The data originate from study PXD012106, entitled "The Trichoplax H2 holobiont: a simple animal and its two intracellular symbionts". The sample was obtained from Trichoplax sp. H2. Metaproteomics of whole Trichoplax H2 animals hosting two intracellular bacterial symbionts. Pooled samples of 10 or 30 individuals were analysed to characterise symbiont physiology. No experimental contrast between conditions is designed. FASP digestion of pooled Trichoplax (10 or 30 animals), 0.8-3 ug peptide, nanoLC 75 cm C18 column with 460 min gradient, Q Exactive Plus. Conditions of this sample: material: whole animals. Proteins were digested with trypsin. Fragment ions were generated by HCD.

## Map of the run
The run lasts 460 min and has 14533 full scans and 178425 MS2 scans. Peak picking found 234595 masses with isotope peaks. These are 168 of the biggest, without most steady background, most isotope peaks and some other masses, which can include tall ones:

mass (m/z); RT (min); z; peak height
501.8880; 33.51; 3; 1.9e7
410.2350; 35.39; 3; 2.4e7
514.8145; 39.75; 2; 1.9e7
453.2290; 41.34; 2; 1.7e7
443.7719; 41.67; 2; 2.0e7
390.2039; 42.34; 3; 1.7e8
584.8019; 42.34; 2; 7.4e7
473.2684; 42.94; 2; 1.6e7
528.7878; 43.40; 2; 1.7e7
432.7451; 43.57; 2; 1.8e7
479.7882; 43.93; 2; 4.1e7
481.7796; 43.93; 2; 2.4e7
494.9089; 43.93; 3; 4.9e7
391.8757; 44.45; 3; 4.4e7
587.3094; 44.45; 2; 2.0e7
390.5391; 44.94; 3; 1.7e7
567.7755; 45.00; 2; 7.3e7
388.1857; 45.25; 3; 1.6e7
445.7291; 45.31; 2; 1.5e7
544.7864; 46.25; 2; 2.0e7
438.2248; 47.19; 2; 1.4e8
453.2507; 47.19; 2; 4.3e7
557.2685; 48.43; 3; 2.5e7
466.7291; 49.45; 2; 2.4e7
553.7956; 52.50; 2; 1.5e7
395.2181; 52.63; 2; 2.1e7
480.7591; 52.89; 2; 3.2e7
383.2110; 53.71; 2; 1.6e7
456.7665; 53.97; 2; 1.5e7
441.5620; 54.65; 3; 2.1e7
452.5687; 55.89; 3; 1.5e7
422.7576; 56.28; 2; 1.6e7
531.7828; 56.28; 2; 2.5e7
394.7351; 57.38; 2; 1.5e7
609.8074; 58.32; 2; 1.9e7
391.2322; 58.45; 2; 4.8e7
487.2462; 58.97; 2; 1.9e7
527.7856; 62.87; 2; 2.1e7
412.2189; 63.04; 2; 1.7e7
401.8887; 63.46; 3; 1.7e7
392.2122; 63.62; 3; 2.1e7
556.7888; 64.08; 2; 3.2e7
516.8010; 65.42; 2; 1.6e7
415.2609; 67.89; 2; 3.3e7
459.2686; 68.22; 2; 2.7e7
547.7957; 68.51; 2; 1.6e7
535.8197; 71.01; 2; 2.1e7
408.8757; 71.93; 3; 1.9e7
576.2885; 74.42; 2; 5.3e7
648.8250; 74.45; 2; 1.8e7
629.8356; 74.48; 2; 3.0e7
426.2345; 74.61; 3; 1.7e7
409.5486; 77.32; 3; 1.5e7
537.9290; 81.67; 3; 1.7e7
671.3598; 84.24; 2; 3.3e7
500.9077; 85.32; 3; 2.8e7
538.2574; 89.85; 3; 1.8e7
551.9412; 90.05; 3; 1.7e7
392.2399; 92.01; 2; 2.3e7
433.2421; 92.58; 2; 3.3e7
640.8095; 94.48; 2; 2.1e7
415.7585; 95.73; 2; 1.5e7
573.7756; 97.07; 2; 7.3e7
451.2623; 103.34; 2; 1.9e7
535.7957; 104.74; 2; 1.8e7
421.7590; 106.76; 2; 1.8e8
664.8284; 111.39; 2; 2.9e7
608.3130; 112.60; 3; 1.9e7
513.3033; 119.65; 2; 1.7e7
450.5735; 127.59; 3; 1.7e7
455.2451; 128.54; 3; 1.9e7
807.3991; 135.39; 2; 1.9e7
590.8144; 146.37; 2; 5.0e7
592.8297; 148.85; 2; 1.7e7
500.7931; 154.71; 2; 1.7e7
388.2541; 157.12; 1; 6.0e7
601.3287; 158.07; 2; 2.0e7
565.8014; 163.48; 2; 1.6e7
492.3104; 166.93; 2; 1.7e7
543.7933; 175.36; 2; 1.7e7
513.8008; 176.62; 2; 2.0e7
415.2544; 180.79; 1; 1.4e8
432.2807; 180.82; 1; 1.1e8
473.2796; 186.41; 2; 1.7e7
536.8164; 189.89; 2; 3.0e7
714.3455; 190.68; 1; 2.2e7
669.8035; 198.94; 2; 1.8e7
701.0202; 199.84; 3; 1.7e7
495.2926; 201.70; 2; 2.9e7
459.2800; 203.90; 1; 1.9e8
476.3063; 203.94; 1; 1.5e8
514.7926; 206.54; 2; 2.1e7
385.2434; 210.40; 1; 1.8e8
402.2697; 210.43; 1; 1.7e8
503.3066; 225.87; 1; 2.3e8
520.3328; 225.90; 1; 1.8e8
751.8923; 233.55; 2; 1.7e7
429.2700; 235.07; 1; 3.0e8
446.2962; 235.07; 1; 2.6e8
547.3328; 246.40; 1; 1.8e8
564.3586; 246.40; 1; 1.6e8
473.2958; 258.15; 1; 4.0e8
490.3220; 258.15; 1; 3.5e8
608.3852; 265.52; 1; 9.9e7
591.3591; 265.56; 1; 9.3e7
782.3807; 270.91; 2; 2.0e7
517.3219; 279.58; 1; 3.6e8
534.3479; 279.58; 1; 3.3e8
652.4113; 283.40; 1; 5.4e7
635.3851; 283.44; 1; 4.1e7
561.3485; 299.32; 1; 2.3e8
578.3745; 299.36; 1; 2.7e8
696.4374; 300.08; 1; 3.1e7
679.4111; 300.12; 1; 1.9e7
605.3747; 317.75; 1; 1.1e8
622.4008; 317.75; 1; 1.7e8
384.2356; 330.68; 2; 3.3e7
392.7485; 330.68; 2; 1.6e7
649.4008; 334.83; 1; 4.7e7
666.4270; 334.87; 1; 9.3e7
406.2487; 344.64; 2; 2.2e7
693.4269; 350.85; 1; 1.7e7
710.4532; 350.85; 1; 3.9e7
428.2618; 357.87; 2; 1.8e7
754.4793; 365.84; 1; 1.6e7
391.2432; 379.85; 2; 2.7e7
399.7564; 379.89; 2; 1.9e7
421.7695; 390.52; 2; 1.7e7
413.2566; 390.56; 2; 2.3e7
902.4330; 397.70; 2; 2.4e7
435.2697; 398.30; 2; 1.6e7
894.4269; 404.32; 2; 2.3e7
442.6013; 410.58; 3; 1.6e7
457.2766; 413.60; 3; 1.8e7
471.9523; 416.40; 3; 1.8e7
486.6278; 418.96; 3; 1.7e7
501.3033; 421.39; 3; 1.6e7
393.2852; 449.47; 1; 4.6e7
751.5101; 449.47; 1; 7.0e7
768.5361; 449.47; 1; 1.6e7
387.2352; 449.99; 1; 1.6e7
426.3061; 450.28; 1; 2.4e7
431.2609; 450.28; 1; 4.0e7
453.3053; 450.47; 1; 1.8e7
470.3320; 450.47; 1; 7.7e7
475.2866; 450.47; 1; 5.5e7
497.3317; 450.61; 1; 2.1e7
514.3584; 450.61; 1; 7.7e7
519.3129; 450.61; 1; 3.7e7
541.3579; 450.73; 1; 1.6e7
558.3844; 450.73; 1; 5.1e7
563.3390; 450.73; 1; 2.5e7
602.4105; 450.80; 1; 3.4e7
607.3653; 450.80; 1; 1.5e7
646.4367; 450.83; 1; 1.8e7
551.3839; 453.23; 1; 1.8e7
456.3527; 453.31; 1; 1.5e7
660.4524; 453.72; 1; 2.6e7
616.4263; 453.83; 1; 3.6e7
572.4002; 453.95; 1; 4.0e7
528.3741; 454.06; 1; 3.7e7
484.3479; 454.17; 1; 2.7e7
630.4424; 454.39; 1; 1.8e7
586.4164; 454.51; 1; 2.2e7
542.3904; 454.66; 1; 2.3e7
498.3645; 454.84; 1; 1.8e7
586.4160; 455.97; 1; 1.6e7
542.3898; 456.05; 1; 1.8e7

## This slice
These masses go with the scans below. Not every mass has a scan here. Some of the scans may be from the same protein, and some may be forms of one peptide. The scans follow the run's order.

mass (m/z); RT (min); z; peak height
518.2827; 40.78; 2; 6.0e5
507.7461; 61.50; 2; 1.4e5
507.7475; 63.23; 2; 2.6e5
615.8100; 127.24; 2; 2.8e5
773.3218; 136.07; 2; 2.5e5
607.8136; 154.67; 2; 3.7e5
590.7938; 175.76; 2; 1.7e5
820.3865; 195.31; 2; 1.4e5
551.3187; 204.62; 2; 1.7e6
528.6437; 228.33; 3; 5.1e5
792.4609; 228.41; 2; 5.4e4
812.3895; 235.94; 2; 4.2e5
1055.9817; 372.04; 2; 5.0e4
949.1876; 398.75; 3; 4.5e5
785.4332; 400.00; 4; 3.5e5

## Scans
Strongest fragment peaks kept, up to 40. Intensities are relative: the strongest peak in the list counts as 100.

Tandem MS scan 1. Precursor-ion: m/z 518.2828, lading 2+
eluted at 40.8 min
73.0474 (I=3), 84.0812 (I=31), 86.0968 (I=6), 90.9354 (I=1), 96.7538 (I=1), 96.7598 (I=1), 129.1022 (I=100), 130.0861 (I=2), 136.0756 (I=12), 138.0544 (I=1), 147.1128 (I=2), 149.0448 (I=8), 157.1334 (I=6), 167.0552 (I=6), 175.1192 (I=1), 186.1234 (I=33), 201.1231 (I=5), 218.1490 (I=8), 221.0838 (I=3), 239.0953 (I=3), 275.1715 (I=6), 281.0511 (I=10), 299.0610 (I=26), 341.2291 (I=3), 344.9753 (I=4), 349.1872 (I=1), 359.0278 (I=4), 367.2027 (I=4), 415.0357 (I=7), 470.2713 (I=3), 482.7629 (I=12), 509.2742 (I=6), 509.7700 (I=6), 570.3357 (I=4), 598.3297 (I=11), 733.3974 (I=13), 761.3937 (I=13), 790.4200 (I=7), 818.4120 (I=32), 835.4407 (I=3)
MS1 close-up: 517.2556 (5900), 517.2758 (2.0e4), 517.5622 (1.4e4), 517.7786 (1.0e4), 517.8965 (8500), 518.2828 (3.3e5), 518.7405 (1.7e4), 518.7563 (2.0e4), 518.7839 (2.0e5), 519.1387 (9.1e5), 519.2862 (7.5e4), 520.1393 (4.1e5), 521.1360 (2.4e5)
Ion assignments: 218.15 is y2+ +KA, 275.17 is y3+ +G, 482.76 is y8++, 341.23 is b3+ +ALR, 470.27 is b4+ +E, 598.33 is b5+ +Q, 761.39 is b6+ +Y, 818.41 is b7+ +G, 201.12 is y2-NH3+, 157.13 is a2+, 570.34 is a5+, 733.40 is a6+, 790.42 is a7+, 509.27 is precursor-H2O++, 509.77 is precursor-NH3++, 349.19 is int. YGK, 84.08 is imm K-NH3, 86.10 is imm L/I, 136.08 is imm Y
Match: ALREQYGKA - 0.99

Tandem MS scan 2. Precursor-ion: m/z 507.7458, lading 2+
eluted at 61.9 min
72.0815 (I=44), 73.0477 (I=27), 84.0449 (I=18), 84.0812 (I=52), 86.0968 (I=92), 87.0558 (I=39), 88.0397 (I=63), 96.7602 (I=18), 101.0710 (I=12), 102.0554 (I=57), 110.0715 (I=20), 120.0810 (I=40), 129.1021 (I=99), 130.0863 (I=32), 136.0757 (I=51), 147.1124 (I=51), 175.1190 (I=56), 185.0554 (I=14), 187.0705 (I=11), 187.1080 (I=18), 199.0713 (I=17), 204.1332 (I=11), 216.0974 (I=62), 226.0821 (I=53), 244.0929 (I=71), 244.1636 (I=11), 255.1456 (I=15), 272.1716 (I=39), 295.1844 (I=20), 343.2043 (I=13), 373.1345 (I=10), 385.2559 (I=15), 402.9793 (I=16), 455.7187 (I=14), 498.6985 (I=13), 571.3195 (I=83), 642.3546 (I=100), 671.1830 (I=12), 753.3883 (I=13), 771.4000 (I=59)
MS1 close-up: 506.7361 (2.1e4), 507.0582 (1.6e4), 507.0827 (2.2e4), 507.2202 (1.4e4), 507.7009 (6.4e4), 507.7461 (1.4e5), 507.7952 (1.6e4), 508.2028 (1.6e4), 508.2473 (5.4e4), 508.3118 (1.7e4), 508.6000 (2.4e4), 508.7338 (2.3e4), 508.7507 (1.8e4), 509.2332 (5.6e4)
Ion assignments: 175.12 is y1+ +R, 272.17 is y2+ +P, 385.26 is y3+ +L, 571.32 is y5+ +GE, 642.35 is y6+ +A, 771.40 is y7+ +E, 244.09 is b2+ +NE, 373.13 is b3+ +E, 255.15 is y2-NH3+, 753.39 is y7-H2O+, 226.08 is b2-H2O+, 87.06 is a1+, 216.10 is a2+, 187.07 is int. GE, 84.04 is imm E-H2O, 86.10 is imm L/I, 102.06 is imm E
Match: NEEAGELPR - 0.99

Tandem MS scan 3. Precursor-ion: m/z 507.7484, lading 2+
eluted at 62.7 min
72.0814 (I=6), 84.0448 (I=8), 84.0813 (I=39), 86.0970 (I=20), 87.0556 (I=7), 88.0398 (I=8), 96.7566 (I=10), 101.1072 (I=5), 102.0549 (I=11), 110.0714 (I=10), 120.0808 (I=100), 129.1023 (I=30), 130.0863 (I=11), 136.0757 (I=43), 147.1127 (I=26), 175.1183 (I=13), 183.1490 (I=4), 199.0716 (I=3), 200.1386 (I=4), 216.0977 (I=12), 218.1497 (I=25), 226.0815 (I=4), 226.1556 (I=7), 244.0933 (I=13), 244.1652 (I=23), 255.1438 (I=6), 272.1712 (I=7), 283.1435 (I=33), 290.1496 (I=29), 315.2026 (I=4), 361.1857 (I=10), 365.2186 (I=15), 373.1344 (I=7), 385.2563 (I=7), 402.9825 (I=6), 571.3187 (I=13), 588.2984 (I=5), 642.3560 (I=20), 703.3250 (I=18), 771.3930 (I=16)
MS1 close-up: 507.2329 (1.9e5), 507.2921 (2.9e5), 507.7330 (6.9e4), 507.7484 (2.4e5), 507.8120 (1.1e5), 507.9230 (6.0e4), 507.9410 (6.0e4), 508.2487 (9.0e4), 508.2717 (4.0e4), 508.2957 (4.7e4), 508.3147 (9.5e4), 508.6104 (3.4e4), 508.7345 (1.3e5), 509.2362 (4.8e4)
Same precursor as scan 2. Shared peaks include scan 2's b2+, b3+, y1+, y2+, y3+, y5+, y6+ and y7+.
Ion assignments: 175.12 is y1+ +R, 272.17 is y2+ +P, 385.26 is y3+ +L, 571.32 is y5+ +GE, 642.36 is y6+ +A, 771.39 is y7+ +E, 244.09 is b2+ +NE, 373.13 is b3+ +E, 255.14 is y2-NH3+, 226.08 is b2-H2O+, 87.06 is a1+, 216.10 is a2+, 84.04 is imm E-H2O, 86.10 is imm L/I, 102.05 is imm E
Match: NEEAGELPR - 0.99

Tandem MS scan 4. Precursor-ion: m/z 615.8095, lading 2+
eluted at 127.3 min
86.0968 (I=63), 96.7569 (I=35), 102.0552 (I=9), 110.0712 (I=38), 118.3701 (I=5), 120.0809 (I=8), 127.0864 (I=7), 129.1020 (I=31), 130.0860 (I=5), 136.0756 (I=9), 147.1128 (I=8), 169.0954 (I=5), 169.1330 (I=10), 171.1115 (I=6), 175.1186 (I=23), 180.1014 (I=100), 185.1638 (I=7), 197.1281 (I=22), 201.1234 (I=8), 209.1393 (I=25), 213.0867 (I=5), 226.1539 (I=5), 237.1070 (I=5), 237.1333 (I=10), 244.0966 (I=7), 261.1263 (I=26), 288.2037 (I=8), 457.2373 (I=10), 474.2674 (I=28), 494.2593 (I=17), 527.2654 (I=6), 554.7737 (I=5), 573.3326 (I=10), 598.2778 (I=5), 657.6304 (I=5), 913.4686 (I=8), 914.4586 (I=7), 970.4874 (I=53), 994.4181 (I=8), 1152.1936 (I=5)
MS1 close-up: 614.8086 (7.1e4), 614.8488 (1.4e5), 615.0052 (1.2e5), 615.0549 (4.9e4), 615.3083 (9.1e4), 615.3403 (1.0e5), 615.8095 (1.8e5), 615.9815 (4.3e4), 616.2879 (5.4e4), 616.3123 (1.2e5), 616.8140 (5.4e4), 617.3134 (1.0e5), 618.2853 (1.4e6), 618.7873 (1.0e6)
Ion assignments: 175.12 is y1+ +R, 288.20 is y2+ +L, 474.27 is y4+ +GE, 573.33 is y5+ +V, 913.47 is y8+ +PNE, 457.24 is y8++, 970.49 is y9+ +G, 261.13 is b2+ +LM[Oxidation], 197.13 is b2-CH4SO+, 86.10 is imm L/I, 102.06 is imm E
Match: LM[Oxidation]GPNEVGELR - 0.99

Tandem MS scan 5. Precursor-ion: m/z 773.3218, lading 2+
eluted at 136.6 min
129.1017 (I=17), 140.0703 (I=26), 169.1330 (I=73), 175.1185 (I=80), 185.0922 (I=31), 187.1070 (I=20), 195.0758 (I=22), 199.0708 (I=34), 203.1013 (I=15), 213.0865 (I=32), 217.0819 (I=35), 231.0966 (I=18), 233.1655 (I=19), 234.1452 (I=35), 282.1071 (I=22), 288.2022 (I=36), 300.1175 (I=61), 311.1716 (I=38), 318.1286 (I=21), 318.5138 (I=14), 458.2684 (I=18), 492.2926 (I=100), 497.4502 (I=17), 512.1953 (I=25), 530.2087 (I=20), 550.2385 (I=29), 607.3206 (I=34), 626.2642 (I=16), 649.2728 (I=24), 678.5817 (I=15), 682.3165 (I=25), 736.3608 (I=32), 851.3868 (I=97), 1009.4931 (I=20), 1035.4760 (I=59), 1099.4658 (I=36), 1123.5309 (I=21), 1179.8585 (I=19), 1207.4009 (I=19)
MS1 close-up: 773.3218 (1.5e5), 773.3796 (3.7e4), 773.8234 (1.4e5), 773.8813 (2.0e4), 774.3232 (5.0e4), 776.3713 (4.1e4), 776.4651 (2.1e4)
Ion assignments: 175.12 is y1+ +R, 288.20 is y2+ +L, 492.29 is y4+ +GF, 607.32 is y5+ +D, 736.36 is y6+ +E, 851.39 is y7+ +D, 1099.47 is y9+ +TM[Oxidation], 550.24 is y9++, 231.10 is b2+ +ET, 318.13 is b3+ +S, 1035.48 is y9-CH4SO+, 649.27 is y11-H2O++, 213.09 is b2-H2O+, 300.12 is b3-H2O+, 530.21 is b5-H2O+, 203.10 is a2+, 199.07 is int. SE-H2O, 217.08 is int. SE
Match: ETSETM[Oxidation]DEDGFLR - 0.99

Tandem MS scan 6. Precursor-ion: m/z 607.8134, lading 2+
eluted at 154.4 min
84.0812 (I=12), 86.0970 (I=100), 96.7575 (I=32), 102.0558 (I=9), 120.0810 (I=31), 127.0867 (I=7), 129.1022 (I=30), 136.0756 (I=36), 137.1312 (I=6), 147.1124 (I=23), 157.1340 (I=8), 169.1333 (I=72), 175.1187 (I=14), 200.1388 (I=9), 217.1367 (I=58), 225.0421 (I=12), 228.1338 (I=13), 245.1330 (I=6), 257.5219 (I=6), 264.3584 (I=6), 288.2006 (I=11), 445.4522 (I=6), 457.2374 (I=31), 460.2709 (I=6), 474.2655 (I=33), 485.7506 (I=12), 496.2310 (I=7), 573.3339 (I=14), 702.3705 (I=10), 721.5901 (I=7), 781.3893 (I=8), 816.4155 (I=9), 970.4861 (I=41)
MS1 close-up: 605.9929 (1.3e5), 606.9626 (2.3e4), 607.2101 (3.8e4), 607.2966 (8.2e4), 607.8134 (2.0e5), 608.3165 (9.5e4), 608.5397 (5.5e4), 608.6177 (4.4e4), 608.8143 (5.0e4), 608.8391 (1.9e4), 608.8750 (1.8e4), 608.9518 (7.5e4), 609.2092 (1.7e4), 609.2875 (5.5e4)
Compared with scan 4, the neutral mass is about 15.99 Da lighter. Shared peaks include scan 4's y1+, y2+, y4+, y5+, y8++ and y9+. Shifted by that mass: scan 4's b2+ to 245.13.
Ion assignments: 175.12 is y1+ +R, 288.20 is y2+ +L, 474.27 is y4+ +GE, 573.33 is y5+ +V, 702.37 is y6+ +E, 816.42 is y7+ +N, 457.24 is y8++ +P, 970.49 is y9+ +G, 485.75 is y9++, 245.13 is b2+ +LM, 496.23 is b5-NH3+, 217.14 is a2+, 86.10 is imm L/I, 102.06 is imm E
Match: LMGPNEVGELR - 0.99

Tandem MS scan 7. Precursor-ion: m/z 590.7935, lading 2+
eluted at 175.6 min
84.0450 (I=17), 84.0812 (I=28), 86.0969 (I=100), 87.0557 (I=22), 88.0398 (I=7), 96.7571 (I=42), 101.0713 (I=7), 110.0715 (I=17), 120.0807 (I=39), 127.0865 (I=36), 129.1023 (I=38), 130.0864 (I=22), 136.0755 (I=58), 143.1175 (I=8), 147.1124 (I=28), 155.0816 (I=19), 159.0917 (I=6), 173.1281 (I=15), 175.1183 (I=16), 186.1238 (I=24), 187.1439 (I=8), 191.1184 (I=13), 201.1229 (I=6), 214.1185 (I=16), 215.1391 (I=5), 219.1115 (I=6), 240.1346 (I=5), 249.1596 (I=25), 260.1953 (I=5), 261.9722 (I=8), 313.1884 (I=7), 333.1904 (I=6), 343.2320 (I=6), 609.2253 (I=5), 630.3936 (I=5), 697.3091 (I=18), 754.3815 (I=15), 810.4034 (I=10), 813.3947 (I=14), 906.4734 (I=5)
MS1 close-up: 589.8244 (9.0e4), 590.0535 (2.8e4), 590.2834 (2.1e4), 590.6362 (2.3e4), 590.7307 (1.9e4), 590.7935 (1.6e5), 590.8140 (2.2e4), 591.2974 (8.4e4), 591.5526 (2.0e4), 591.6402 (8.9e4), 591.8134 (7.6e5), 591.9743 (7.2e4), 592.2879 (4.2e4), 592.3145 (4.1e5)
Ion assignments: 147.11 is y1+ +K, 333.19 is y2+ +W, 813.39 is y6+, 155.08 is b2+ +GP, 129.10 is y1-H2O+, 130.09 is y1-NH3+, 127.09 is a2+, 84.08 is imm K-NH3, 86.10 is imm L/I, 87.06 is imm N, 136.08 is imm Y, 159.09 is imm W
Match: GPNVM[Oxidation]LGYWK - 0.90

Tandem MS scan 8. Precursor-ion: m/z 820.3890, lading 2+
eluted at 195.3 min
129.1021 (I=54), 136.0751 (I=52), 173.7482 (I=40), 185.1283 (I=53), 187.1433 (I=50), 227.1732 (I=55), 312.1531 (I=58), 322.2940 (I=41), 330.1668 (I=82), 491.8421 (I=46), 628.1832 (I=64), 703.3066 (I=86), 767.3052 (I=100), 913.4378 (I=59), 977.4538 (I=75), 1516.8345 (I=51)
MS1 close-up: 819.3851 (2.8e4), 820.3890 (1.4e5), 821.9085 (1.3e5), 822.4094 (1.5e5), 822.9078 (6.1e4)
Ion assignments: 767.31 is y6+, 977.45 is y8+ +PL, 330.17 is b3+ +IDT, 129.10 is y1-H2O+, 703.31 is y6-CH4SO+, 312.15 is b3-H2O+, 136.08 is imm Y
Match: IDTIGYPLPSM[Oxidation]EC[Carbamidomethyl]K - 0.60; none of these - 0.40

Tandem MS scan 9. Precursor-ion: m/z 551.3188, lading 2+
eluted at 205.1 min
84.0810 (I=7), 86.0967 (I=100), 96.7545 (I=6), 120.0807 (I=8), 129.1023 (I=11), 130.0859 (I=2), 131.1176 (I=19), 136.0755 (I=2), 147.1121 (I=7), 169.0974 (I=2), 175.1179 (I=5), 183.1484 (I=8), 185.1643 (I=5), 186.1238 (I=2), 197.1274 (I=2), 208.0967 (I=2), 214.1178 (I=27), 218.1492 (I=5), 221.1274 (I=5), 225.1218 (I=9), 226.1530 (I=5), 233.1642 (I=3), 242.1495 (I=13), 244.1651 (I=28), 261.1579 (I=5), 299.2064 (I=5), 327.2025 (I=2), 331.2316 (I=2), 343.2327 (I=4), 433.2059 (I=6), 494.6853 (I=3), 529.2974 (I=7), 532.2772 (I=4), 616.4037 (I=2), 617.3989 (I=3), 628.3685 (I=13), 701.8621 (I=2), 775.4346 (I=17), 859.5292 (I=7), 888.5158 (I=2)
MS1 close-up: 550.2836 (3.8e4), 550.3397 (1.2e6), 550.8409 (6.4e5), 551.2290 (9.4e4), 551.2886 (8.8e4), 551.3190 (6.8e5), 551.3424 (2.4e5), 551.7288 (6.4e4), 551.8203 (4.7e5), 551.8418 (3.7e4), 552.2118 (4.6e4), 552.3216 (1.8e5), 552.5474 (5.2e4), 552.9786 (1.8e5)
Ion assignments: 147.11 is y1+ +K, 244.17 is y2+ +P, 343.23 is y3+ +V, 529.30 is y5+ +AD, 628.37 is y6+ +V, 775.43 is y7+ +F, 888.52 is y8+ +I, 214.12 is b3+ +GGV, 327.20 is b4+ +I, 129.10 is y1-H2O+, 130.09 is y1-NH3+, 226.15 is y2-H2O+, 186.12 is a3+, 299.21 is a4+, 197.13 is int. VP, 233.16 is int. IF-CO, 261.16 is int. IF, 433.21 is int. FVAD, 84.08 is imm K-NH3, 86.10 is imm L/I, 120.08 is imm F
Match: GGVIFVADVPK - 0.99

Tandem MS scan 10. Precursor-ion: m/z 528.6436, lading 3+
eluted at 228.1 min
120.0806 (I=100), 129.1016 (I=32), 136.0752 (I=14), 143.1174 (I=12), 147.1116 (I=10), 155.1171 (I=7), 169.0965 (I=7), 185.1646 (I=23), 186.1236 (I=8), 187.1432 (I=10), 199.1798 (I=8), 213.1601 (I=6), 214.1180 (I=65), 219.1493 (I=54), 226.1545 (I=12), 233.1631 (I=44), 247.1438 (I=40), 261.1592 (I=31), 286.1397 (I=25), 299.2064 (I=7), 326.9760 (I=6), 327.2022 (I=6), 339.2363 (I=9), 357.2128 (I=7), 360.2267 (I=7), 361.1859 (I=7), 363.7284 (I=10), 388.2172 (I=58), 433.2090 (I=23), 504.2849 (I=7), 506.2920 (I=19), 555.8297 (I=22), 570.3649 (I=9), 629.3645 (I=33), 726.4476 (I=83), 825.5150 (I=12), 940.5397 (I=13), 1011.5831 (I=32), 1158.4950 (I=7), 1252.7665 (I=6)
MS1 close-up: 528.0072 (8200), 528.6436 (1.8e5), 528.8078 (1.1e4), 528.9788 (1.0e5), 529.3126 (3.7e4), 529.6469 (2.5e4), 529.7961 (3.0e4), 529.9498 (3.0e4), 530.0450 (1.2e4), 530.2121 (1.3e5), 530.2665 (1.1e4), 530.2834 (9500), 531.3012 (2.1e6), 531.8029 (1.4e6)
Against scan 9, the neutral mass is about 482.29 Da heavier. The peaks in common include scan 9's b3+, b4+ and y1+. Moved by the same mass: that scan's y2+ to 726.45 (y7+ here), y3+ to 825.52 (y8+ here), y5+ to 1011.58 (y10+ here).
Ion assignments: 147.11 is y1+ +K, 388.22 is y4+ +PSG, 726.45 is y7+ +PKL, 363.73 is y7++, 825.52 is y8+ +V, 940.54 is y9+ +D, 1011.58 is y10+ +A, 506.29 is y10++, 555.83 is y11++ +V, 629.36 is y12++ +F, 214.12 is b3+ +GGV, 327.20 is b4+ +I, 129.10 is y1-H2O+, 186.12 is a3+, 299.21 is a4+, 185.16 is int. VI-CO, 213.16 is int. VI, 219.15 is int. FV-CO, 226.15 is int. PK, 233.16 is int. IF-CO, 247.14 is int. FV, 261.16 is int. IF, 286.14 is int. VAD, 339.24 is int. PKL, 360.23 is int. VIF, 433.21 is int. FVAD, 120.08 is imm F
Match: GGVIFVADVPKLPSGK - 0.99

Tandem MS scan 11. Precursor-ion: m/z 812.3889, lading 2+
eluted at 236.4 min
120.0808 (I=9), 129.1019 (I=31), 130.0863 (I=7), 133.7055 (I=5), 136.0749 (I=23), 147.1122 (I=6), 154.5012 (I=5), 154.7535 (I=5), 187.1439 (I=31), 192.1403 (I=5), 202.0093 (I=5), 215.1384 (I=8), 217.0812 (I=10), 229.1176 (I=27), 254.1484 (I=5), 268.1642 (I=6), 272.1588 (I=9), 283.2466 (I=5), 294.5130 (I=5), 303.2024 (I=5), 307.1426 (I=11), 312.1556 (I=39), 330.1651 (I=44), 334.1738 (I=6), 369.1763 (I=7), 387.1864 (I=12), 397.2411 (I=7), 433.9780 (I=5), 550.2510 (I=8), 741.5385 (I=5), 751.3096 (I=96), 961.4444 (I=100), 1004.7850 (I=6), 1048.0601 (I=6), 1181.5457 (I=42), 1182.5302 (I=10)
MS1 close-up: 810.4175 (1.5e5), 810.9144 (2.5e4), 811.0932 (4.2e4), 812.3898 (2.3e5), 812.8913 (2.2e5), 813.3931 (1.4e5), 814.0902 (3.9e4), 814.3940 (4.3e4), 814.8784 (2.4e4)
Ion assignments: 147.11 is y1+ +K, 307.14 is y2+ +C[Carbamidomethyl], 751.31 is y6+, 961.44 is y8+ +PL, 229.12 is b2+ +ID, 330.17 is b3+ +T, 129.10 is y1-H2O+, 130.09 is y1-NH3+, 312.16 is b3-H2O+, 187.14 is int. TI-CO, 215.14 is int. TI, 217.08 is int. DT, 254.15 is int. TIG-H2O, 272.16 is int. TIG, 334.17 is int. IGY, 387.19 is int. DTIG, 136.07 is imm Y
Match: IDTIGYPLPSMEC[Carbamidomethyl]K - 0.99

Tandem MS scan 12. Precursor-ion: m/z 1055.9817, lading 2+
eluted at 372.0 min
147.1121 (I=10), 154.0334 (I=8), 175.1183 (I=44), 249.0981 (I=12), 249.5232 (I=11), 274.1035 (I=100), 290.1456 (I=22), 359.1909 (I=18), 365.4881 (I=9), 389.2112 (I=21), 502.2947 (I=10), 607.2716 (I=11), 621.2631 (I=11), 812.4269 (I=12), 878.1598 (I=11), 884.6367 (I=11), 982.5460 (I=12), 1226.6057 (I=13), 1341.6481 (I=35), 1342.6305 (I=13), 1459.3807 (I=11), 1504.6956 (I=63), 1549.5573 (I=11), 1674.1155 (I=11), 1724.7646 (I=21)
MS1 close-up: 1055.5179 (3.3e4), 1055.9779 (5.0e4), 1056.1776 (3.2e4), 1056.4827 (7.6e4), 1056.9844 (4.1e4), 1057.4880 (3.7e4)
Ion assignments: 175.12 is y1+ +R, 290.15 is y2+ +D, 389.21 is y3+ +V, 502.29 is y4+ +L, 812.43 is y6+ +FY, 982.55 is y8+ +GL, 1226.61 is y10+ +DE, 1341.65 is y11+ +D, 1504.70 is y12+ +Y, 1724.76 is y14+ +GY, 274.10 is b3+ +TGD, 607.27 is b6+ +IGY
Match: TGDIGYYDDEGLFYLVDR - 0.99

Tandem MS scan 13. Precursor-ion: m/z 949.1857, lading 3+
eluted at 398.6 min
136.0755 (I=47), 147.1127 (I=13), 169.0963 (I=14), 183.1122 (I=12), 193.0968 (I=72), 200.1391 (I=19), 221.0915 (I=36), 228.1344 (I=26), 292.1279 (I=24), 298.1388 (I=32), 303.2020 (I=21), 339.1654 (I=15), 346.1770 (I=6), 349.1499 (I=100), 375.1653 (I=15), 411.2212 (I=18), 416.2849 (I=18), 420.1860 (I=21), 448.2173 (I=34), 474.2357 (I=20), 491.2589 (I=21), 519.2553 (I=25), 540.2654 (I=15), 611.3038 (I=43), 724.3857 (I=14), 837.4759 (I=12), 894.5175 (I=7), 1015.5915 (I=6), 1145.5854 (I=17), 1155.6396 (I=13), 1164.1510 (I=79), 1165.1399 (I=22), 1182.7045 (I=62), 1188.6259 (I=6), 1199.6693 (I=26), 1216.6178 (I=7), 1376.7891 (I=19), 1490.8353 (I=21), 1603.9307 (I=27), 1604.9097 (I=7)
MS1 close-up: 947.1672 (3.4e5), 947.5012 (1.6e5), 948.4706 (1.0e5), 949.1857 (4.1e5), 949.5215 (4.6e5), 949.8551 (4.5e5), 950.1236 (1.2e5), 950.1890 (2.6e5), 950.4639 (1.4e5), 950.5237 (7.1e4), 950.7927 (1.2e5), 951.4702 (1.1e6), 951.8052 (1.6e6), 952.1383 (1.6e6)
Ion assignments: 147.11 is y1+ +K, 303.20 is y3+ +GV, 416.28 is y4+ +I, 1182.70 is y12+, 1376.79 is y14+ +GH, 1490.84 is y15+ +N, 894.52 is y18++ +AIL, 1015.59 is y20++ +LE, 1164.15 is y23++ +PAE, 1199.67 is y24++ +A, 221.09 is b2+ +GY, 349.15 is b3+ +Q, 448.22 is b4+ +V, 519.26 is b5+ +A, 1155.64 is y23-NH3++, 193.10 is a2+, 491.26 is a5+, 169.10 is int. AP, 200.14 is int. QV-CO, 228.13 is int. QV, 292.13 is int. YQ, 298.14 is int. PAE, 411.22 is int. PAEL, 540.27 is int. PAELE, 611.30 is int. PAELEA, 136.08 is imm Y
Match: GYQVAPAELEAILNGHPAVLESAVIGVK - 0.90

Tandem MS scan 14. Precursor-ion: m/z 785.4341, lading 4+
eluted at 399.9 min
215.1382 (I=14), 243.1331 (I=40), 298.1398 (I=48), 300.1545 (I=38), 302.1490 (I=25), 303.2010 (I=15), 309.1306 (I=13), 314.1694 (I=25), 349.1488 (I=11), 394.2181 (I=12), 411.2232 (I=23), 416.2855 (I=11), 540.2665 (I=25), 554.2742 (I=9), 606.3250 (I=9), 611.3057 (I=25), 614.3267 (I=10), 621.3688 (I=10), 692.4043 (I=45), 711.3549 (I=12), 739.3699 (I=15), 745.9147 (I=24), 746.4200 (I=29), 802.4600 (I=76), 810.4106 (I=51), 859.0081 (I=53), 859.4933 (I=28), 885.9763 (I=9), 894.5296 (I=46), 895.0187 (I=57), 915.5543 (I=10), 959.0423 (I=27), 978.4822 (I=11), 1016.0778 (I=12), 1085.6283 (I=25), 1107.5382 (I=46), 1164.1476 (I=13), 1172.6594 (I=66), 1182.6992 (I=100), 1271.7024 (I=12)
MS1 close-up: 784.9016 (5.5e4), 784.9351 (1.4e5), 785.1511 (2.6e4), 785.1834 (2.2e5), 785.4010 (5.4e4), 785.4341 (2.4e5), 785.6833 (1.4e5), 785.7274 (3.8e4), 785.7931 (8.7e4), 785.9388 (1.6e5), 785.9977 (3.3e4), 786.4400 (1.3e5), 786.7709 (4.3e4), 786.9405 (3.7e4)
Ion assignments: 303.20 is y3+ +GVK, 416.29 is y4+ +I, 802.46 is y8+, 915.55 is y9+ +L, 1182.70 is y12+ +PAV, 745.91 is y15++ +NGH, 859.01 is y17++ +IL, 894.53 is y18++ +A, 959.04 is y19++ +E, 1164.15 is y23++, 739.37 is b6+, 810.41 is b7+ +A, 1107.54 is b10+ +PAE, 554.27 is b10++, 215.14 is int. EL-CO, 243.13 is int. EL, 298.14 is int. PAE, 309.13 is int. NGH, 314.17 is int. AEL, 349.15 is int. GYQ, 411.22 is int. PAEL, 540.27 is int. PAELE, 746.42 is y15++ M+1
Match: YKGYQVAPAELEAILNGHPAVLESAVIGVK selected as M+2 - 0.90

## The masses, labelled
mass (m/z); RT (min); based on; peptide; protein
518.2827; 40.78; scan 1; ALREQYGKA; 4-coumarate--CoA ligase (B3S1W0)
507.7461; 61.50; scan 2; NEEAGELPR; 4-coumarate--CoA ligase (B3S1W0)
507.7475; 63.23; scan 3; NEEAGELPR; 4-coumarate--CoA ligase (B3S1W0)
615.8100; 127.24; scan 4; LM[Oxidation]GPNEVGELR; 4-coumarate--CoA ligase (B3S1W0)
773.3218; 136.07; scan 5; ETSETM[Oxidation]DEDGFLR; 4-coumarate--CoA ligase (B3S1W0)
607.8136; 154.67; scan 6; LMGPNEVGELR; 4-coumarate--CoA ligase (B3S1W0)
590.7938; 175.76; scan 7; GPNVM[Oxidation]LGYWK; 4-coumarate--CoA ligase (B3S1W0)
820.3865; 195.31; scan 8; IDTIGYPLPSM[Oxidation]EC[Carbamidomethyl]K (uncertain); 4-coumarate--CoA ligase (B3S1W0), if the peptide is right
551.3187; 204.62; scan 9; GGVIFVADVPK; 4-coumarate--CoA ligase (B3S1W0)
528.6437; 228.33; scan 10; GGVIFVADVPKLPSGK; 4-coumarate--CoA ligase (B3S1W0)
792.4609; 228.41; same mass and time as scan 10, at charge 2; GGVIFVADVPKLPSGK; 4-coumarate--CoA ligase (B3S1W0)
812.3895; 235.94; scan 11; IDTIGYPLPSMEC[Carbamidomethyl]K; 4-coumarate--CoA ligase (B3S1W0)
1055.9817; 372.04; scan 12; TGDIGYYDDEGLFYLVDR; 4-coumarate--CoA ligase (B3S1W0)
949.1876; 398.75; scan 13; GYQVAPAELEAILNGHPAVLESAVIGVK; 4-coumarate--CoA ligase (B3S1W0)
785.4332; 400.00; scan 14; YKGYQVAPAELEAILNGHPAVLESAVIGVK selected as M+2; 4-coumarate--CoA ligase (B3S1W0)

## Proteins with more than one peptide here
- Scans 1, 2, 3, 4, 5, 6, 7, 9, 10, 11, 12, 13 and 14: 11 peptides of 4-coumarate--CoA ligase (TRIADDRAFT_37979, B3S1W0, Trichoplax adhaerens). These scans cover residues 295-308, 317-327, 330-339, 343-373, 380-418, 450-465 and 470-478 of its 478 residues. Scan 8 may belong here too.